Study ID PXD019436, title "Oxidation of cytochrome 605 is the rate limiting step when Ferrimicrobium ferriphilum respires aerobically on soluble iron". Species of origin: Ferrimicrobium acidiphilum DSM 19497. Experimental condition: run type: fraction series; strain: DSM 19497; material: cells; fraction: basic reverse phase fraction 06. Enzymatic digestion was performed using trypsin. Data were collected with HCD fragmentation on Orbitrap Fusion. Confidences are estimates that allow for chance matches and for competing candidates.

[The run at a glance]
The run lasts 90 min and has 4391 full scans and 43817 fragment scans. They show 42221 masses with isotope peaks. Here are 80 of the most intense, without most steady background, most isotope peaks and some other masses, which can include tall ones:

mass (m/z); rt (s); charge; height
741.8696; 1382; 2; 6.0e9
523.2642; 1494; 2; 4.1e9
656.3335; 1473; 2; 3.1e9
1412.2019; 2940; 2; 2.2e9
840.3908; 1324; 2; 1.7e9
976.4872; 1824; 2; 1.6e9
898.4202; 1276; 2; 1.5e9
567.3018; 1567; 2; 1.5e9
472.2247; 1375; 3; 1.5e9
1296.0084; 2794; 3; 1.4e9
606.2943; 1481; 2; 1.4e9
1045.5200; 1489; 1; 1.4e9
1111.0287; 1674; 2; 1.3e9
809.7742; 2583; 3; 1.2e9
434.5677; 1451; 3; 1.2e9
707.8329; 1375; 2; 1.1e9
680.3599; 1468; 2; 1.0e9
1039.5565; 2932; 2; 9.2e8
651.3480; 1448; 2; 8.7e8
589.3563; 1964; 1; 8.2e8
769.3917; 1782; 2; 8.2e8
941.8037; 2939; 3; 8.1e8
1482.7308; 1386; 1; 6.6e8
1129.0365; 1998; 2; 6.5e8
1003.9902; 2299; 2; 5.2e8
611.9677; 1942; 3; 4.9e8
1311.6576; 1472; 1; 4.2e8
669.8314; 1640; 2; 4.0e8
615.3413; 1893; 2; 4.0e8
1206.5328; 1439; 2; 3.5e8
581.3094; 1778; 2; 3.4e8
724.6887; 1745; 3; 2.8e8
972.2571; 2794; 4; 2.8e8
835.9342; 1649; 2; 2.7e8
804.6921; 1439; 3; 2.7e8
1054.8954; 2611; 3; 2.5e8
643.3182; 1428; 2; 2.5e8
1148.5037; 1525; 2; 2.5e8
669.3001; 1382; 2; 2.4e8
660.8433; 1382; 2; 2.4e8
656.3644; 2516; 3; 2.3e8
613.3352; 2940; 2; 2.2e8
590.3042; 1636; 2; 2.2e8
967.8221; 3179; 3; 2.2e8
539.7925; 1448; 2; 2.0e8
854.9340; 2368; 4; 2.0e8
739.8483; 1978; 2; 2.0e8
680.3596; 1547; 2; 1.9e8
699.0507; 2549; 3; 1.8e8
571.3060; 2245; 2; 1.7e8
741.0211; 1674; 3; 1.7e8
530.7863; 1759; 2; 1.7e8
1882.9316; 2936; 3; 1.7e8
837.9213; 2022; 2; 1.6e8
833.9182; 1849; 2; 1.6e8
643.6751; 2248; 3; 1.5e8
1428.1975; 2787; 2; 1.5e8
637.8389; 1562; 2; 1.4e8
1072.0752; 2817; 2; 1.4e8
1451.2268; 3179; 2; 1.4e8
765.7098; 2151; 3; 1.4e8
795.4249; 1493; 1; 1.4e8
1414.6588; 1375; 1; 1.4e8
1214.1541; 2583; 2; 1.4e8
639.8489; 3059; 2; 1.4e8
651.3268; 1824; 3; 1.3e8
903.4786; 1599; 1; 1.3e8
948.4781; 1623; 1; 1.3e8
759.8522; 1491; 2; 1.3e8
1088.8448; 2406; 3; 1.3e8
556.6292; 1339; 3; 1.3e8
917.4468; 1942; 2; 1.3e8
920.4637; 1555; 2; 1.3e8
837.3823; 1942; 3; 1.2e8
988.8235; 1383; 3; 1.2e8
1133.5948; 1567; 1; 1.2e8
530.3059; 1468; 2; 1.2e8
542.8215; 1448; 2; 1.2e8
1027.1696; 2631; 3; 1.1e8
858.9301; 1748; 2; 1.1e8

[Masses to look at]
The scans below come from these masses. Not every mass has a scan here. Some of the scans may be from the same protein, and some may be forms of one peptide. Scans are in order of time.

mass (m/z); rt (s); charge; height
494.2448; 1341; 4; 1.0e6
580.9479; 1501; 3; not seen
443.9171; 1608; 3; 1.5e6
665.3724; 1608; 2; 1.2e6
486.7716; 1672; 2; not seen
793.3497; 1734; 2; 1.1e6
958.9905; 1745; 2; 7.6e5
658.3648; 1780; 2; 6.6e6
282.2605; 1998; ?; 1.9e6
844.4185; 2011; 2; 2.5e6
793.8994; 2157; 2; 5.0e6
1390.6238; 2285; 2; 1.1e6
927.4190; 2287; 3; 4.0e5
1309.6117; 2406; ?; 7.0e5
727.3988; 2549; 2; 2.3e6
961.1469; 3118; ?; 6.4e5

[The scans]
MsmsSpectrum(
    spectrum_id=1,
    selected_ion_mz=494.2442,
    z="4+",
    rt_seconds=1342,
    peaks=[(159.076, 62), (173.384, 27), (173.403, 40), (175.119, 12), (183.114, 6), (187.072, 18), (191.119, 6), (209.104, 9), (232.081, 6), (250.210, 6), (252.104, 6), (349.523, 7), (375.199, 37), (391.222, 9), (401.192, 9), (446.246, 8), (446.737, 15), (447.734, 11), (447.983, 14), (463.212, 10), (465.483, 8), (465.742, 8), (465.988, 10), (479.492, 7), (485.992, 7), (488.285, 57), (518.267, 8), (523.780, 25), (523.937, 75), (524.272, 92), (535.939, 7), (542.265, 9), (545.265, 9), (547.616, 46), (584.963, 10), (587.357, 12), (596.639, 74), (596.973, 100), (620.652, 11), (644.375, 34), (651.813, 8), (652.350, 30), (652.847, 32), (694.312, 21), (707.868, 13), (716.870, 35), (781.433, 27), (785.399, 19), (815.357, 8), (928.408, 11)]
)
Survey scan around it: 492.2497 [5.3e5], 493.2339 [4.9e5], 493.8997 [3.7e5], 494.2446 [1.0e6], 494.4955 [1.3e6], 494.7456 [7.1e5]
Peak identities:
y1	175.119
y3	375.199
y4	488.285
y5	587.357
y6	644.375
y7	781.433
y7(2+)	391.222
y9(2+)	523.780
y9(3+)	349.523
y12(2+)	652.350
y13(2+)	716.870
y14(2+)	785.399
y14(3+)	523.937
y15(3+)	547.616
y16(3+)	596.639
y16(4+)	447.734
b2	187.072
b13(2+)	694.312
b13(3+)	463.212
y8-H2O(2+)	446.246
y8-NH3(2+)	446.737
y13-H2O(2+)	707.868
a2	159.076
int. AH	209.104
y16(4+) 13C	447.983
y14(3+) 13C	524.272
y16(3+) 13C	596.973
y12(2+) 13C	652.847
Match: N[+0.9840]AFAHESGIHQHGVLAER
Est. probability: 95%
Next best: none found
Protein: 2-isopropylmalate synthase (leuA1, A0A0D8FWY0)

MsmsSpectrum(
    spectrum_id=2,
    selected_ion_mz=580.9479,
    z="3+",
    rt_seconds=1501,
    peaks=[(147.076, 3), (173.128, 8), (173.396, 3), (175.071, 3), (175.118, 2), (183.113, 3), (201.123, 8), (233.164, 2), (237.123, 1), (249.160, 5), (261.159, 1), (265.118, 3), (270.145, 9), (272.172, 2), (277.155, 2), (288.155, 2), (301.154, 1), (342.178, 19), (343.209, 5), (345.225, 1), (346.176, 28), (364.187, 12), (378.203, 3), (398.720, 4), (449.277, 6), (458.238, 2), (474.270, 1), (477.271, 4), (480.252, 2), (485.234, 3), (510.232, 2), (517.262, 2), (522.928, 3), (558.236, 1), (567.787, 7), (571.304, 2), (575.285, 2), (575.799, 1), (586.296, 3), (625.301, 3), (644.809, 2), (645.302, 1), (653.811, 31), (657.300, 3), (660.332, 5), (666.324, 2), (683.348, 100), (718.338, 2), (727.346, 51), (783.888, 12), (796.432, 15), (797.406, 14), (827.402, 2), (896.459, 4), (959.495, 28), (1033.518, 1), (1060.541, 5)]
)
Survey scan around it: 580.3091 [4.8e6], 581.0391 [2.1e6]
Peak identities:
y1	175.118
y3	345.225
y4	474.270
y6	660.332
y8	896.459
y9	1033.518
y9(2+)	517.262
y10(2+)	567.787
y11(2+)	625.301
y12(2+)	653.811
y13(2+)	727.346
y13(3+)	485.234
y14(2+)	783.888
y14(3+)	522.928
y15(2+)	827.402
b2	175.071
b3	288.155
y12-H2O(2+)	644.809
y12-NH3(2+)	645.302
y13-H2O(2+)	718.338
b3-H2O	270.145
a2	147.076
Match: SSLFGDTHVHGEEGIR
Est. probability: 99%
Next best: none found
Protein: methylmalonate-semialdehyde dehydrogenase (CoA acylating) (bauC, A0A0D8FXH6)
Probably mixed in: VTYLPQDAPR, 2+, precursor 580.31. Ions: b2 201.123, y2 272.172, y3 343.209, b3 364.187, y4 458.238, b4 477.271, y5 586.296, y6 683.348, y7 796.432, y8 959.495, y9 1060.541

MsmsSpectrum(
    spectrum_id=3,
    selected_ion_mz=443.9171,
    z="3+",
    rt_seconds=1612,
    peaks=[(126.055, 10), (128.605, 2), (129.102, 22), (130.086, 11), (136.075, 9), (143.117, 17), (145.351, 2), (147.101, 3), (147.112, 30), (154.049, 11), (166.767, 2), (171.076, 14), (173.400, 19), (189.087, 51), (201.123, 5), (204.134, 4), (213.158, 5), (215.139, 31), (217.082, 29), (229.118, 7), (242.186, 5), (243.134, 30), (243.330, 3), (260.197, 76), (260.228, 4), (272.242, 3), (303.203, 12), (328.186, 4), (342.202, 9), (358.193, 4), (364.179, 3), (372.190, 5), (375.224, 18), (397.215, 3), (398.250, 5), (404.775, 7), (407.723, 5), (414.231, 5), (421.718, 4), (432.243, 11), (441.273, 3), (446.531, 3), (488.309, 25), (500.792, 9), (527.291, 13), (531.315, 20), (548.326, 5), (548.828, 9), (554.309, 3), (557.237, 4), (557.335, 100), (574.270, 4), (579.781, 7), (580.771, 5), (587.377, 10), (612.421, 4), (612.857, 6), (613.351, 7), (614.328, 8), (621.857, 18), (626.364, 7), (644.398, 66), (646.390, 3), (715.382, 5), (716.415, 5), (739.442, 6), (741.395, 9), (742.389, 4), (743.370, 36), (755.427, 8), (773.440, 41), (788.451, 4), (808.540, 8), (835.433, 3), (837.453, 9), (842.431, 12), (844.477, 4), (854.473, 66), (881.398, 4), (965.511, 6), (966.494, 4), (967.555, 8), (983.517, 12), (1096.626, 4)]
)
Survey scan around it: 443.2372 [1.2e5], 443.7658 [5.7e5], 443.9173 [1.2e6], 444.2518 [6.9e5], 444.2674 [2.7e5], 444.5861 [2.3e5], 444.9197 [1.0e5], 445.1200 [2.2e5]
Peak identities:
y1	147.112
y2	260.197
y3	375.224
y4	488.309
y5	587.377
y6	716.415
y7	844.477
y8(2+)	500.792
y9(2+)	557.335
y10(2+)	621.857
b2	217.082
b5	614.328
b6	743.370
b6(2+)	372.190
b7	842.431
b7(2+)	421.718
y1-H2O	129.102
y1-NH3	130.086
y2-H2O	242.186
y3-NH3	358.193
y7-NH3(2+)	414.231
y9-NH3	1096.626
y9-H2O(2+)	548.326
y9-NH3(2+)	548.828
y10-H2O(2+)	612.857
y10-NH3(2+)	613.351
a2	189.087
int. EV-CO	201.123
int. VI	213.158
int. EV	229.118
int. VID	328.186
int. EVI	342.202
int. LRQ	398.250
int. VIDL	441.273
int. ELRQ	527.291
Match: SELRQEVIDLK
Est. probability: 99%
Next best: none found
Protein: DUF3501 family protein (FEAC_15370, A0A0D8FU05)
Probably mixed in: LEIDKVGI, 2+, precursor 443.77. Ions: b2 243.134, y5 531.315, y6 644.398, b7 755.427, y7 773.440

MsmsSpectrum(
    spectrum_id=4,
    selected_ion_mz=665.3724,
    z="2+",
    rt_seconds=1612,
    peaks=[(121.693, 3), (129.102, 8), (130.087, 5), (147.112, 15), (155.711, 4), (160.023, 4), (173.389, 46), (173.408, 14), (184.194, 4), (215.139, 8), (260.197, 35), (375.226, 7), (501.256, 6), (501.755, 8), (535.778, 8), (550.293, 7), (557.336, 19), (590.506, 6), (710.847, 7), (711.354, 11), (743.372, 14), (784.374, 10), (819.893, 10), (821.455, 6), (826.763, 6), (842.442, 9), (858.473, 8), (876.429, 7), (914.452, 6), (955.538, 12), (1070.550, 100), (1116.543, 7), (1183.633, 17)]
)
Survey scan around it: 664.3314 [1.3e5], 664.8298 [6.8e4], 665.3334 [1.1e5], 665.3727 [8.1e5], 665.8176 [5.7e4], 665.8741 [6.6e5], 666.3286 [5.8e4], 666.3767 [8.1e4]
Same neutral mass as scan 3, in a different charge state and at about the same time. The peaks in common include scan 3's b6, b7, y1, y2, y3 and y9(2+).
Peak identities:
y1	147.112
y2	260.197
y3	375.226
y9(2+)	557.336
b6	743.372
b7	842.442
b8	955.538
b9	1070.550
b9(2+)	535.778
b10	1183.633
y1-H2O	129.102
y1-NH3	130.087
Match: SELRQEVIDLK
Est. probability: 99%
Next best: none found
Protein: DUF3501 family protein (FEAC_15370, A0A0D8FU05)

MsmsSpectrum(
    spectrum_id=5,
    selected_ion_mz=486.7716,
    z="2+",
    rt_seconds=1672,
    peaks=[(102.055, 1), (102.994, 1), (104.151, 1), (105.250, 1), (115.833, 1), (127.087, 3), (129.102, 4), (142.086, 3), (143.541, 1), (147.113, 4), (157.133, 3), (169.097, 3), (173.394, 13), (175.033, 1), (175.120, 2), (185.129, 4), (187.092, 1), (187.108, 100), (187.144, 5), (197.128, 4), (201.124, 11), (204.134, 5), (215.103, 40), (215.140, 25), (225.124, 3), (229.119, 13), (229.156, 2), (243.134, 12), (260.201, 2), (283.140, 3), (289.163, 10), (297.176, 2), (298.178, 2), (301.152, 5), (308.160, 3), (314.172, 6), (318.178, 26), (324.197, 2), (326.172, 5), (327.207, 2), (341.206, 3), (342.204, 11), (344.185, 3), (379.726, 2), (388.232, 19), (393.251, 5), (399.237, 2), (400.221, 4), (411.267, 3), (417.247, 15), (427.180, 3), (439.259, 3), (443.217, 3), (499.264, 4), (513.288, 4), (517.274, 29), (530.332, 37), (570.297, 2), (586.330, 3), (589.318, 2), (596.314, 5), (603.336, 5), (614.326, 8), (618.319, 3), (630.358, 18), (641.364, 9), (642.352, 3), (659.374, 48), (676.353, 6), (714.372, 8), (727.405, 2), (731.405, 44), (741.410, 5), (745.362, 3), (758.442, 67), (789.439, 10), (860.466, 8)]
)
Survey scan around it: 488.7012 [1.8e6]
Peak identities:
y1	147.113
y2	204.134
y3	318.178
y4	417.247
y5	530.332
y6	659.374
y7	758.442
y7(2+)	379.726
b2	215.103
b3	314.172
b4	443.217
y1-H2O	129.102
y3-NH3	301.152
y4-H2O	399.237
y4-NH3	400.221
y6-H2O	641.364
y6-NH3	642.352
y7-NH3	741.410
a2	187.108
int. VE-CO	201.124
int. EL-CO	215.140
int. EL-H2O	225.124
int. VE	229.119
int. EL	243.134
int. VEL	342.204
imm(E)	102.055
Match: DVVELVNGK
Est. probability: 99%
Next best: none found
Protein: Outer membrane protein assembly factor BamB (FEAC_29150, A0A0D8FPZ5)
Probably mixed in: IALSAEELK, 2+, precursor 487.28. Ions: b2 185.129, y5 589.318, y6 676.353, b7 714.372, y7 789.439

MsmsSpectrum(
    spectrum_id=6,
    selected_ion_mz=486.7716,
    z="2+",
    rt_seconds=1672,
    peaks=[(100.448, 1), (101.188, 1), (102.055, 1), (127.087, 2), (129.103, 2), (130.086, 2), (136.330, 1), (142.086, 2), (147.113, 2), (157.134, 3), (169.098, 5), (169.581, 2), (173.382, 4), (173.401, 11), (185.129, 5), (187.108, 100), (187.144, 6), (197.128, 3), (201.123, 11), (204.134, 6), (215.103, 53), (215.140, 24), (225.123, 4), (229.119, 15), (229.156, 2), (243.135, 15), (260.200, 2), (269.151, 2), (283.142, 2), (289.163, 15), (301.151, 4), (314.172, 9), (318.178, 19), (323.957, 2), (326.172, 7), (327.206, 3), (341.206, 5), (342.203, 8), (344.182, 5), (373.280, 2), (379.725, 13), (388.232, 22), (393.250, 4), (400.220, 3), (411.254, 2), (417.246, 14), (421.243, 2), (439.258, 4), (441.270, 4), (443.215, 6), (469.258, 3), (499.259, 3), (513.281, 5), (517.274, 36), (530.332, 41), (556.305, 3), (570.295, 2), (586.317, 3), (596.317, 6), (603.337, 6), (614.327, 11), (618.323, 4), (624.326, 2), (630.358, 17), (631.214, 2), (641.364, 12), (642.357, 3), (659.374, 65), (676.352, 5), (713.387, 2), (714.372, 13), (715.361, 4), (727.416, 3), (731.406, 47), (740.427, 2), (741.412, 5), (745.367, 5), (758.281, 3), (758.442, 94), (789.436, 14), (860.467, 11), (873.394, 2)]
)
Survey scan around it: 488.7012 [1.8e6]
Same precursor as scan 5 and at about the same time. Shared peaks include that scan's y1, y2, y3, y4, y5, y6, y7 and y7(2+).
Peak identities:
y1	147.113
y2	204.134
y3	318.178
y4	417.246
y5	530.332
y6	659.374
y7	758.442
y7(2+)	379.725
b2	215.103
b3	314.172
b4	443.215
y1-H2O	129.103
y1-NH3	130.086
y3-NH3	301.151
y4-NH3	400.220
y6-H2O	641.364
y7-H2O	740.427
y7-NH3	741.412
a2	187.108
int. VE-CO	201.123
int. EL-CO	215.140
int. EL-H2O	225.123
int. VE	229.119
int. EL	243.135
int. LVN	327.206
int. VEL	342.203
int. VVEL	441.270
imm(E)	102.055
Match: DVVELVNGK
Est. probability: 99%
Next best: none found
Protein: Outer membrane protein assembly factor BamB (FEAC_29150, A0A0D8FPZ5)

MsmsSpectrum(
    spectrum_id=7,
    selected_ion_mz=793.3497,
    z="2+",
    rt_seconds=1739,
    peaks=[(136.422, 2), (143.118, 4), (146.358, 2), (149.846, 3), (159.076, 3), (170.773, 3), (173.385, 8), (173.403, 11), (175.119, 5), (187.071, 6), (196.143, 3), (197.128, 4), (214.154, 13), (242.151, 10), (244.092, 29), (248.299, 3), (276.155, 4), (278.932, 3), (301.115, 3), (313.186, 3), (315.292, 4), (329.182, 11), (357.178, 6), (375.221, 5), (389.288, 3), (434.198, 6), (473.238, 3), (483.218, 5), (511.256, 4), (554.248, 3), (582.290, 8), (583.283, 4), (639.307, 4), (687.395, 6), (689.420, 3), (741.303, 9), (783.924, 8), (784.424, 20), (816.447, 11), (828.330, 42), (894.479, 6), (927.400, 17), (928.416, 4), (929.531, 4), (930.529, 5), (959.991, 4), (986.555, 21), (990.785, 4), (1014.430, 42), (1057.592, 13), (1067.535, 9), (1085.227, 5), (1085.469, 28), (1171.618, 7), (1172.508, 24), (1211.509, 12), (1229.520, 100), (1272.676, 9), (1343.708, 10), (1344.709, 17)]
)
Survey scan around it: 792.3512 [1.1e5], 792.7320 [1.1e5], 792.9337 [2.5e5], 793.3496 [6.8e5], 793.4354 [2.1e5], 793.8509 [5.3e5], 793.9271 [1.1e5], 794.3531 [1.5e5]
Peak identities:
y1	175.119
y4	434.198
y6	741.303
y7	828.330
y8	927.400
y9	1014.430
y10	1085.469
y11	1172.508
y12	1229.520
b2	187.071
b3	244.092
b4	357.178
y12-H2O	1211.509
b6-H2O	483.218
a2	159.076
a4	329.182
int. AGI	242.151
Match: N[+0.9840]AGIGSASVSC[+57.0215]FSGDR
Est. probability: 98%
Next best: none found
Protein: Outer membrane protein assembly factor BamB (FEAC_29150, A0A0D8FPZ5)

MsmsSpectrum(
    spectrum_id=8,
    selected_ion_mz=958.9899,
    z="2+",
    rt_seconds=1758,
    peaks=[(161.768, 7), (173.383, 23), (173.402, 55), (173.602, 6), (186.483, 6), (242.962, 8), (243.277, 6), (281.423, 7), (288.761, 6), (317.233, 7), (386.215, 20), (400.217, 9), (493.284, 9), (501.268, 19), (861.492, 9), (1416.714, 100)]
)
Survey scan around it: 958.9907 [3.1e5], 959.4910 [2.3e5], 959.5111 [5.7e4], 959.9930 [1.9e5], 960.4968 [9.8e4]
Peak identities:
y3	386.215
b5	501.268
b14	1416.714
int. KDGV	400.217
Match: TKDGVPATVAAIEYDPNR
Est. probability: 60%
Next best: none of these (40%)
Protein: Large ribosomal subunit protein uL2 (rplB, A0A0D8FWX8), if the peptide is right

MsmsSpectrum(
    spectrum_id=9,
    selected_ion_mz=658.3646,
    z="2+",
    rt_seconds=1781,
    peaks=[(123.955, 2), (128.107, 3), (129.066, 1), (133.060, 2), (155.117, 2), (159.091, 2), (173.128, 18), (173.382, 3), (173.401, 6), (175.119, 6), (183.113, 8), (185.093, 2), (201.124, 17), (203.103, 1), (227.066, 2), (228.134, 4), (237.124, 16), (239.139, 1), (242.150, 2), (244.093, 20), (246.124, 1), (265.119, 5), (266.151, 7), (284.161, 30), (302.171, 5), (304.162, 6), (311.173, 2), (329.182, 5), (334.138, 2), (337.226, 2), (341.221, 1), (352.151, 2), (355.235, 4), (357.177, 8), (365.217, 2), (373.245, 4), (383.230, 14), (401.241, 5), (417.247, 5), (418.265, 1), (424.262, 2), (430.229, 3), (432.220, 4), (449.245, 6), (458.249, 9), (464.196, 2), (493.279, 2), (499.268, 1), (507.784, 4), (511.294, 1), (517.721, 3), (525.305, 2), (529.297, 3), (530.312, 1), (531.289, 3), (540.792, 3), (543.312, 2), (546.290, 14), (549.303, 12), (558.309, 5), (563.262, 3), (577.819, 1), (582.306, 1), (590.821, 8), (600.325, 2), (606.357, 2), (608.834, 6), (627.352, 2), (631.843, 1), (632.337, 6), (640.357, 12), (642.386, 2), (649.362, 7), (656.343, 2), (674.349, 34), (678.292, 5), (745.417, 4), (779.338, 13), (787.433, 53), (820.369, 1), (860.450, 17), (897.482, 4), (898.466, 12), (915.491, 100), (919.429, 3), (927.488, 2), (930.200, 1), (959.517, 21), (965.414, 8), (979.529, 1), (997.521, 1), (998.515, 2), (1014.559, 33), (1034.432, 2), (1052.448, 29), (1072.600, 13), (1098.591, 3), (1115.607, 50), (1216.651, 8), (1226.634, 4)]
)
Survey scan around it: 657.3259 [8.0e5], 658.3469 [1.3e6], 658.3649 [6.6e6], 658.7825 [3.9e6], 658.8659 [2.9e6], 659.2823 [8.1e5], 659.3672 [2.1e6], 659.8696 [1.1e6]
Peak identities:
y1	175.119
y2	304.162
y3	417.247
y4	546.290
y5	674.349
y6	787.433
y7	915.491
y7(2+)	458.249
y8	1014.559
y8(2+)	507.784
y9	1115.607
y9(2+)	558.309
y10	1216.651
y10(2+)	608.834
b2	201.124
b3	302.171
b4	401.241
b5	529.297
b6	642.386
y5-H2O	656.343
y7-H2O	897.482
y7-NH3	898.466
y7-H2O(2+)	449.245
y8-NH3(2+)	499.268
y9-NH3	1098.591
y9-H2O(2+)	549.303
b2-H2O	183.113
b3-H2O	284.161
b4-H2O	383.230
b5-H2O	511.294
a2	173.128
a4	373.245
precursor-H2O(2+)	649.362
int. TT-H2O	185.093
int. TT	203.103
int. VQ	228.134
int. QL	242.150
int. TVQ-H2O	311.173
int. TVQ	329.182
int. VQL	341.221
int. TTVQ	430.229
Match: VTTVQLQELQ[+0.9840]R
Est. probability: 99%
Next best: none found
Protein: 50S ribosomal protein L25 (rplY, A0A0D8FUX0)

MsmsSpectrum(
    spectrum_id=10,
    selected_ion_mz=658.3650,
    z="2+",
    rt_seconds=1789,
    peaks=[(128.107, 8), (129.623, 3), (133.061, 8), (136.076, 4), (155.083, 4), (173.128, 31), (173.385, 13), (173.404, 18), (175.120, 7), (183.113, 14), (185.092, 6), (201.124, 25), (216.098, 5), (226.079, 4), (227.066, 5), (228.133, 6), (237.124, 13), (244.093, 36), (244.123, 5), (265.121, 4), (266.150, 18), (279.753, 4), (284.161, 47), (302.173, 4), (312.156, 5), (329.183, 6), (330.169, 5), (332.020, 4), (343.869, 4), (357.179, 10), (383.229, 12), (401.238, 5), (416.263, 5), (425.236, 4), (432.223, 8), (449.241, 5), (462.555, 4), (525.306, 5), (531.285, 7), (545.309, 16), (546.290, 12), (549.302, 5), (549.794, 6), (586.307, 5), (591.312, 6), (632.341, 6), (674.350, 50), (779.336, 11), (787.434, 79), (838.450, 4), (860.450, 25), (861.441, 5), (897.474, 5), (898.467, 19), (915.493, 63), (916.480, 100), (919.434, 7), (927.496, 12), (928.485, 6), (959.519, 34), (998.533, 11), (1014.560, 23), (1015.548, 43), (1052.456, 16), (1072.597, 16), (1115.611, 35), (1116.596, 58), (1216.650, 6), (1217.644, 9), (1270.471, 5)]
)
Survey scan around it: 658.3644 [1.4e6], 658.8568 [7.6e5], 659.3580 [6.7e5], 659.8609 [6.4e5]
The same precursor as scan 9 and at about the same time. A modification may sit on another residue here, which would move the fragments between the two sites. Shared peaks include that scan's b4, y1, y5, y6, y7, y8, y9 and y10.
Peak identities:
y1	175.120
y3	416.263
y4	545.309
y5	674.350
y6	787.434
y7	915.493
y8	1014.560
y9	1115.611
y10	1216.650
b2	201.124
b3	302.173
b4	401.238
y7-H2O	897.474
y7-NH3	898.467
y7-H2O(2+)	449.241
y9-H2O(2+)	549.302
y9-NH3(2+)	549.794
b2-H2O	183.113
b3-H2O	284.161
b4-H2O	383.229
a2	173.128
int. VQ	228.133
int. TVQ	329.183
y10 13C	1217.644
Match: VTTVQLQ[+0.9840]ELQR
Est. probability: 95%
Next best: none found
Protein: 50S ribosomal protein L25 (rplY, A0A0D8FUX0)

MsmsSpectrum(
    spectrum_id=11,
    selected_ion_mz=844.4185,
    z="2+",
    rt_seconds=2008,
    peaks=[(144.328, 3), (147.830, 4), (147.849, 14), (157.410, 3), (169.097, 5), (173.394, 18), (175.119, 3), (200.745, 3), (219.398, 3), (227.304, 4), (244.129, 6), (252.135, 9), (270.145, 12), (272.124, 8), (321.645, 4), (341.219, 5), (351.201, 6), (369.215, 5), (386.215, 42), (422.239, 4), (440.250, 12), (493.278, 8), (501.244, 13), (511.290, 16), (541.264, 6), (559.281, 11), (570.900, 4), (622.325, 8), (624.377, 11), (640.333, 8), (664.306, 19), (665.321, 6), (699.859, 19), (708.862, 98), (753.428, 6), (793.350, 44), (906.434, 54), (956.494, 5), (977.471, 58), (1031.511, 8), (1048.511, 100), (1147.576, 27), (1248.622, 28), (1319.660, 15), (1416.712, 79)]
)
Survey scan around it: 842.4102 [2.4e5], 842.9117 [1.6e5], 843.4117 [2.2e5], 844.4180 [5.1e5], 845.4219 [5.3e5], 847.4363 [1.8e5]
Peak identities:
y1	175.119
y3	386.215
y4	501.244
y5	664.306
y6	793.350
y7	906.434
y8	977.471
y9	1048.511
y10	1147.576
y11	1248.622
y12	1319.660
y13	1416.712
y13(2+)	708.862
b3	272.124
b6	541.264
b7	640.333
y13-H2O(2+)	699.859
b7-H2O	622.325
a3	244.129
int. PA	169.097
int. PAT-H2O	252.135
int. PAT	270.145
int. VPAT	369.215
int. PATVA	440.250
int. PATVAA	511.290
Match: DGVPATVAAIEYDPNR
Est. probability: 99%
Next best: none found
Protein: Large ribosomal subunit protein uL2 (rplB, A0A0D8FWX8)

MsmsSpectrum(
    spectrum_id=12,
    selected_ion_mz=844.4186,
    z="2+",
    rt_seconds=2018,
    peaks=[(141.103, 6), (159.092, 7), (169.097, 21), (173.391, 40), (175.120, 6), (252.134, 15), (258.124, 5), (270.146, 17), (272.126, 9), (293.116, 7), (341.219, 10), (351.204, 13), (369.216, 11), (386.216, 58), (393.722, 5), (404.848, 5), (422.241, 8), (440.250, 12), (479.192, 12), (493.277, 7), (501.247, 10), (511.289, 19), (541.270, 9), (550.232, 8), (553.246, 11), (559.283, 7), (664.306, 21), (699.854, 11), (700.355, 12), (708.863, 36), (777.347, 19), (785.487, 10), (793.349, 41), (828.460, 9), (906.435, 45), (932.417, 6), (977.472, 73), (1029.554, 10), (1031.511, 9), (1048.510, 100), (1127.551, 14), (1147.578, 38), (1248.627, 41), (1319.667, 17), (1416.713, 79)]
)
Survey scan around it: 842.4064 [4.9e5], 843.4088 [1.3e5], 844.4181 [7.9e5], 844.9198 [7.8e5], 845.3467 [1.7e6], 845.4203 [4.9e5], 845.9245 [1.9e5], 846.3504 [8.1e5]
The same precursor as scan 11 and at about the same time. The peaks in common include scan 11's y7, y8, y9, y10, y11, y12, y13 and y13(2+).
Peak identities:
y1	175.120
y3	386.216
y4	501.247
y5	664.306
y6	793.349
y7	906.435
y8	977.472
y9	1048.510
y10	1147.578
y11	1248.627
y12	1319.667
y13	1416.713
y13(2+)	708.863
b3	272.126
b6	541.270
y13-H2O(2+)	699.854
y13-NH3(2+)	700.355
int. PA-CO	141.103
int. PA	169.097
int. PAT-H2O	252.134
int. PAT	270.146
int. EY	293.116
int. VPAT	369.216
int. PATVA	440.250
int. PATVAA	511.289
Match: DGVPATVAAIEYDPNR
Est. probability: 99%
Next best: none found
Protein: Large ribosomal subunit protein uL2 (rplB, A0A0D8FWX8)

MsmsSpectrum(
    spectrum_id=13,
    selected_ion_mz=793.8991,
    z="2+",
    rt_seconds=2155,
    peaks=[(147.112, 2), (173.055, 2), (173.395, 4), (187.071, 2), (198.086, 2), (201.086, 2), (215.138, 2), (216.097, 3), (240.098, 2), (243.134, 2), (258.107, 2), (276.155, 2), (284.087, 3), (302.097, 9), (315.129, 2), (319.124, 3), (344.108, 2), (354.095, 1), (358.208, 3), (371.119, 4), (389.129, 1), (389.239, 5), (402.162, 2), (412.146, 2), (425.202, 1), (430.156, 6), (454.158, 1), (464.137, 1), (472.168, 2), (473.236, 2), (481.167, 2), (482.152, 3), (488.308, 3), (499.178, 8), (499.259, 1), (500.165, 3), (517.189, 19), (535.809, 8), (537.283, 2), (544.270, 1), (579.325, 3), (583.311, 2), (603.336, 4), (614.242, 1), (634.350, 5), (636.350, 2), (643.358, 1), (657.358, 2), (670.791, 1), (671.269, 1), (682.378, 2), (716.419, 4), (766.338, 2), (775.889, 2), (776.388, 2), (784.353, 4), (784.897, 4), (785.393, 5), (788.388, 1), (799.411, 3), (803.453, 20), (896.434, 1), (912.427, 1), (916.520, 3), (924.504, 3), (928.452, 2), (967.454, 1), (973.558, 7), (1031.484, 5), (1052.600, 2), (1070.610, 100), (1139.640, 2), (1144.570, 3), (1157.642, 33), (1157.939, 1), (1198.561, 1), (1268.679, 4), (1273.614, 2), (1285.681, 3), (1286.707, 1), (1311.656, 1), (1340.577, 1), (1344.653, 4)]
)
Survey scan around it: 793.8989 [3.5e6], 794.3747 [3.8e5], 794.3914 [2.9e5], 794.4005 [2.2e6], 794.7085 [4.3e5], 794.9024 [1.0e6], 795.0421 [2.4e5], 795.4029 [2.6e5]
Peak identities:
y1	147.112
y2	276.155
y3	389.239
y4	488.308
y5	603.336
y6	716.419
y7	803.453
y9	973.558
y10	1070.610
y10(2+)	535.809
y11	1157.642
y11(2+)	579.325
y12(2+)	643.358
b2	173.055
b3	302.097
b4	430.156
b5	517.189
b6	614.242
b7	671.269
b8	784.353
b12	1198.561
b13	1311.656
y10-H2O	1052.600
y11-H2O	1139.640
y12-NH3	1268.679
y12-H2O(2+)	634.350
b3-H2O	284.087
b4-H2O	412.146
b5-H2O	499.178
b5-NH3	500.165
b8-H2O	766.338
a4	402.162
precursor-H2O(2+)	784.897
precursor-NH3(2+)	785.393
int. GE	187.071
int. QS-H2O	198.086
int. LE-CO	215.138
int. QS	216.097
int. EQ-H2O	240.098
int. LE	243.134
int. EQ	258.107
int. GEQ	315.129
int. PGISLD	583.311
Match: DGEQSPGISLDVLEK
Est. probability: 99%
Next best: none found
Protein: 2-isopropylmalate synthase (leuA1, A0A0D8FWY0)
Probably mixed in: IAAHQM[+15.9949]EVAEEDLEYVGASFR, 3+, precursor 794.37. Ions: y6 636.350, y7 799.411, b8 896.434, y8 928.452, b12 1340.577

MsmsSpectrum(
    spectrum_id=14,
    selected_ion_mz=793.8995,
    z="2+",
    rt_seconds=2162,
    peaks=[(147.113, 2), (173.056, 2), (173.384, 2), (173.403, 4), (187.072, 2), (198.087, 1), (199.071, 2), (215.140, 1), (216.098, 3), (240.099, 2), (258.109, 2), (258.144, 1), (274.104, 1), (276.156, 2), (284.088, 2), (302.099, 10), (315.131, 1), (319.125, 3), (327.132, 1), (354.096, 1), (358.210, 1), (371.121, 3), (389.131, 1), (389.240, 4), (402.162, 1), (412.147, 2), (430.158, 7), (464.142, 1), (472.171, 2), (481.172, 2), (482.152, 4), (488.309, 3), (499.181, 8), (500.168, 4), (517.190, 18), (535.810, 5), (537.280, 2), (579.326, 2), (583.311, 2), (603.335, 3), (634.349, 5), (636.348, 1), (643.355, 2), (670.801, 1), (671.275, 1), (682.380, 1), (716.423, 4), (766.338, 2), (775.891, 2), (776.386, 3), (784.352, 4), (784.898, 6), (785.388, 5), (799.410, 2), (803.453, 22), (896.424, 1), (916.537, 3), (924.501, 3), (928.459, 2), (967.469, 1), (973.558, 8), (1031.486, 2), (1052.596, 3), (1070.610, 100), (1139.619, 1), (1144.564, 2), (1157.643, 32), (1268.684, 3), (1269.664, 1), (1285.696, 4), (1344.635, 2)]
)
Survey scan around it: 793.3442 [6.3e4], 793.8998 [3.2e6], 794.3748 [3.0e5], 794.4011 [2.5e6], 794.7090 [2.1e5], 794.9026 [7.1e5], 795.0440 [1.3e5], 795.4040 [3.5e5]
The same precursor as scan 13 and at about the same time. Recurring here: scan 13's y6, y7, y9, y10, y10(2+), y11, y11(2+) and y12(2+).
Peak identities:
y1	147.113
y2	276.156
y3	389.240
y4	488.309
y5	603.335
y6	716.423
y7	803.453
y8	916.537
y9	973.558
y10	1070.610
y10(2+)	535.810
y11	1157.643
y11(2+)	579.326
y12	1285.696
y12(2+)	643.355
b2	173.056
b3	302.099
b4	430.158
b5	517.190
b8	784.352
y2-H2O	258.144
y10-H2O	1052.596
y12-NH3	1268.684
y12-H2O(2+)	634.349
b3-H2O	284.088
b4-H2O	412.147
b5-H2O	499.181
b5-NH3	500.168
b8-H2O	766.338
a3	274.104
a4	402.162
precursor-H2O(2+)	784.898
precursor-NH3(2+)	785.388
int. GE	187.072
int. QS-H2O	198.087
int. QS	216.098
int. EQ-H2O	240.099
int. EQ	258.109
int. GEQ	315.131
int. PGISLD	583.311
Match: DGEQSPGISLDVLEK
Est. probability: 99%
Next best: none found
Protein: 2-isopropylmalate synthase (leuA1, A0A0D8FWY0)
Probably mixed in: IAAHQM[+15.9949]EVAEEDLEYVGASFR, 3+, precursor 794.37. Ions: y5 537.280, y6 636.348, y7 799.410, y8 928.459, b9 967.469

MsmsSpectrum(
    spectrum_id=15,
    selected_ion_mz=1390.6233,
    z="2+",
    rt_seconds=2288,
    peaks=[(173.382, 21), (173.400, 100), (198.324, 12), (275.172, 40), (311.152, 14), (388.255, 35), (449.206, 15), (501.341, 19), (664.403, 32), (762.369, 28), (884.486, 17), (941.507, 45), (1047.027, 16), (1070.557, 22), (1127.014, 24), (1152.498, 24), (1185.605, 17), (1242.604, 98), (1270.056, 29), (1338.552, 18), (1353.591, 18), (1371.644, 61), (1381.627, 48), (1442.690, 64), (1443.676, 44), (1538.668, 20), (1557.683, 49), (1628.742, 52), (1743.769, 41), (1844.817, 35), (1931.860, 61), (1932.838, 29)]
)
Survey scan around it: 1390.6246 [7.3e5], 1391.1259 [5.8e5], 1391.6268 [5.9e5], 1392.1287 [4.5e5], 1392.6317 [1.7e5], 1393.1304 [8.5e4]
Peak identities:
y3	275.172
y4	388.255
y5	501.341
y6	664.403
y8	884.486
y9	941.507
y10	1070.557
y12	1242.604
y13	1371.644
y14	1442.690
y15	1557.683
y16	1628.742
y17	1743.769
y18	1844.817
y19	1931.860
y22(2+)	1127.014
b7	762.369
b11	1152.498
b13	1338.552
b15	1538.668
precursor-H2O(2+)	1381.627
int. N[+0.9840]GLY	449.206
Match: LEN[+0.9840]GLYASSTDADAEGDEGGYYLLGAK
Est. probability: 90%
Next best: none found
Protein: Spermatogenesis-associated protein 20-like TRX domain-containing protein (FEAC_24480, A0A0D8FU97)

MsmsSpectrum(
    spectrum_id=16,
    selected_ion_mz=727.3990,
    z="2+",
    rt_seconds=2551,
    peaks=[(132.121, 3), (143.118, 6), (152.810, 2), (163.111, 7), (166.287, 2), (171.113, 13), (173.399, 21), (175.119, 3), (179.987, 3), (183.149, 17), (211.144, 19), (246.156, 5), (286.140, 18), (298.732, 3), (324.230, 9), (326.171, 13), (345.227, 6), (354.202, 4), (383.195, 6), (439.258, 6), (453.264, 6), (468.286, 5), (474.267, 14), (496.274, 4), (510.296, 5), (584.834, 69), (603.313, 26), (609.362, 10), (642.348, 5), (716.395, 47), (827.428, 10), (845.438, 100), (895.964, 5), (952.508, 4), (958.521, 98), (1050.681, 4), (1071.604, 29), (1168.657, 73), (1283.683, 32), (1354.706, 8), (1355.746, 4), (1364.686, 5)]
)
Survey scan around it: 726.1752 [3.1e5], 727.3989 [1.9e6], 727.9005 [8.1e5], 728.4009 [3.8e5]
Peak identities:
y1	175.119
y2	246.156
y3	345.227
y4	474.267
y5	603.313
y6	716.395
y7	845.438
y8	958.521
y9	1071.604
y10	1168.657
y10(2+)	584.834
y11	1283.683
y11(2+)	642.348
b2	171.113
b3	286.140
b4	383.195
b5	496.274
b6	609.362
y7-H2O	827.428
a2	143.118
a5	468.286
int. PL-CO	183.149
int. PL	211.144
int. PLL	324.230
int. DPL	326.171
int. DPLL	439.258
Match: VADPLLELEEVAR
Est. probability: 99%
Next best: none found
Protein: histidine kinase (arlS2, A0A0D8FW11)

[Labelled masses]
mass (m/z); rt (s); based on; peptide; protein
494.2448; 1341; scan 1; N[+0.9840]AFAHESGIHQHGVLAER; leuA1
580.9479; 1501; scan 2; SSLFGDTHVHGEEGIR; bauC
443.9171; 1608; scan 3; SELRQEVIDLK; DUF3501 family protein (A0A0D8FU05)
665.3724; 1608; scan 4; SELRQEVIDLK; DUF3501 family protein (A0A0D8FU05)
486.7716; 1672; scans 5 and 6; DVVELVNGK; Outer membrane protein assembly factor BamB (A0A0D8FPZ5)
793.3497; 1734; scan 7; N[+0.9840]AGIGSASVSC[+57.0215]FSGDR; Outer membrane protein assembly factor BamB (A0A0D8FPZ5)
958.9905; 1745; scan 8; TKDGVPATVAAIEYDPNR (uncertain); rplB, if the peptide is right
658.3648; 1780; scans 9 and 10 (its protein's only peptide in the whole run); VTTVQLQELQ[+0.9840]R; rplY (rests on one peptide)
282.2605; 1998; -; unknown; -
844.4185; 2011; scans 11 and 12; DGVPATVAAIEYDPNR; rplB
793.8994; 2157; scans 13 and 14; DGEQSPGISLDVLEK; leuA1
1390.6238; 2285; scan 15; LEN[+0.9840]GLYASSTDADAEGDEGGYYLLGAK; Spermatogenesis-associated protein 20-like TRX domain-containing protein (A0A0D8FU97)
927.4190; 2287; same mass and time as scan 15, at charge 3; LEN[+0.9840]GLYASSTDADAEGDEGGYYLLGAK; Spermatogenesis-associated protein 20-like TRX domain-containing protein (A0A0D8FU97)
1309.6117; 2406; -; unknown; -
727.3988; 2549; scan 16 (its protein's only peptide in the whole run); VADPLLELEEVAR; arlS2 (rests on one peptide)
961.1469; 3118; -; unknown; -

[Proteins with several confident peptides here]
- Scans 1, 13 and 14: 2 peptides of 2-isopropylmalate synthase (leuA1, A0A0D8FWY0). These scans cover residues 14-28 and 290-307 of its 511 residues.
- Scans 5, 6 and 7: 2 peptides of Outer membrane protein assembly factor BamB (FEAC_29150, A0A0D8FPZ5). These scans cover residues 106-121 and 130-138 of its 343 residues.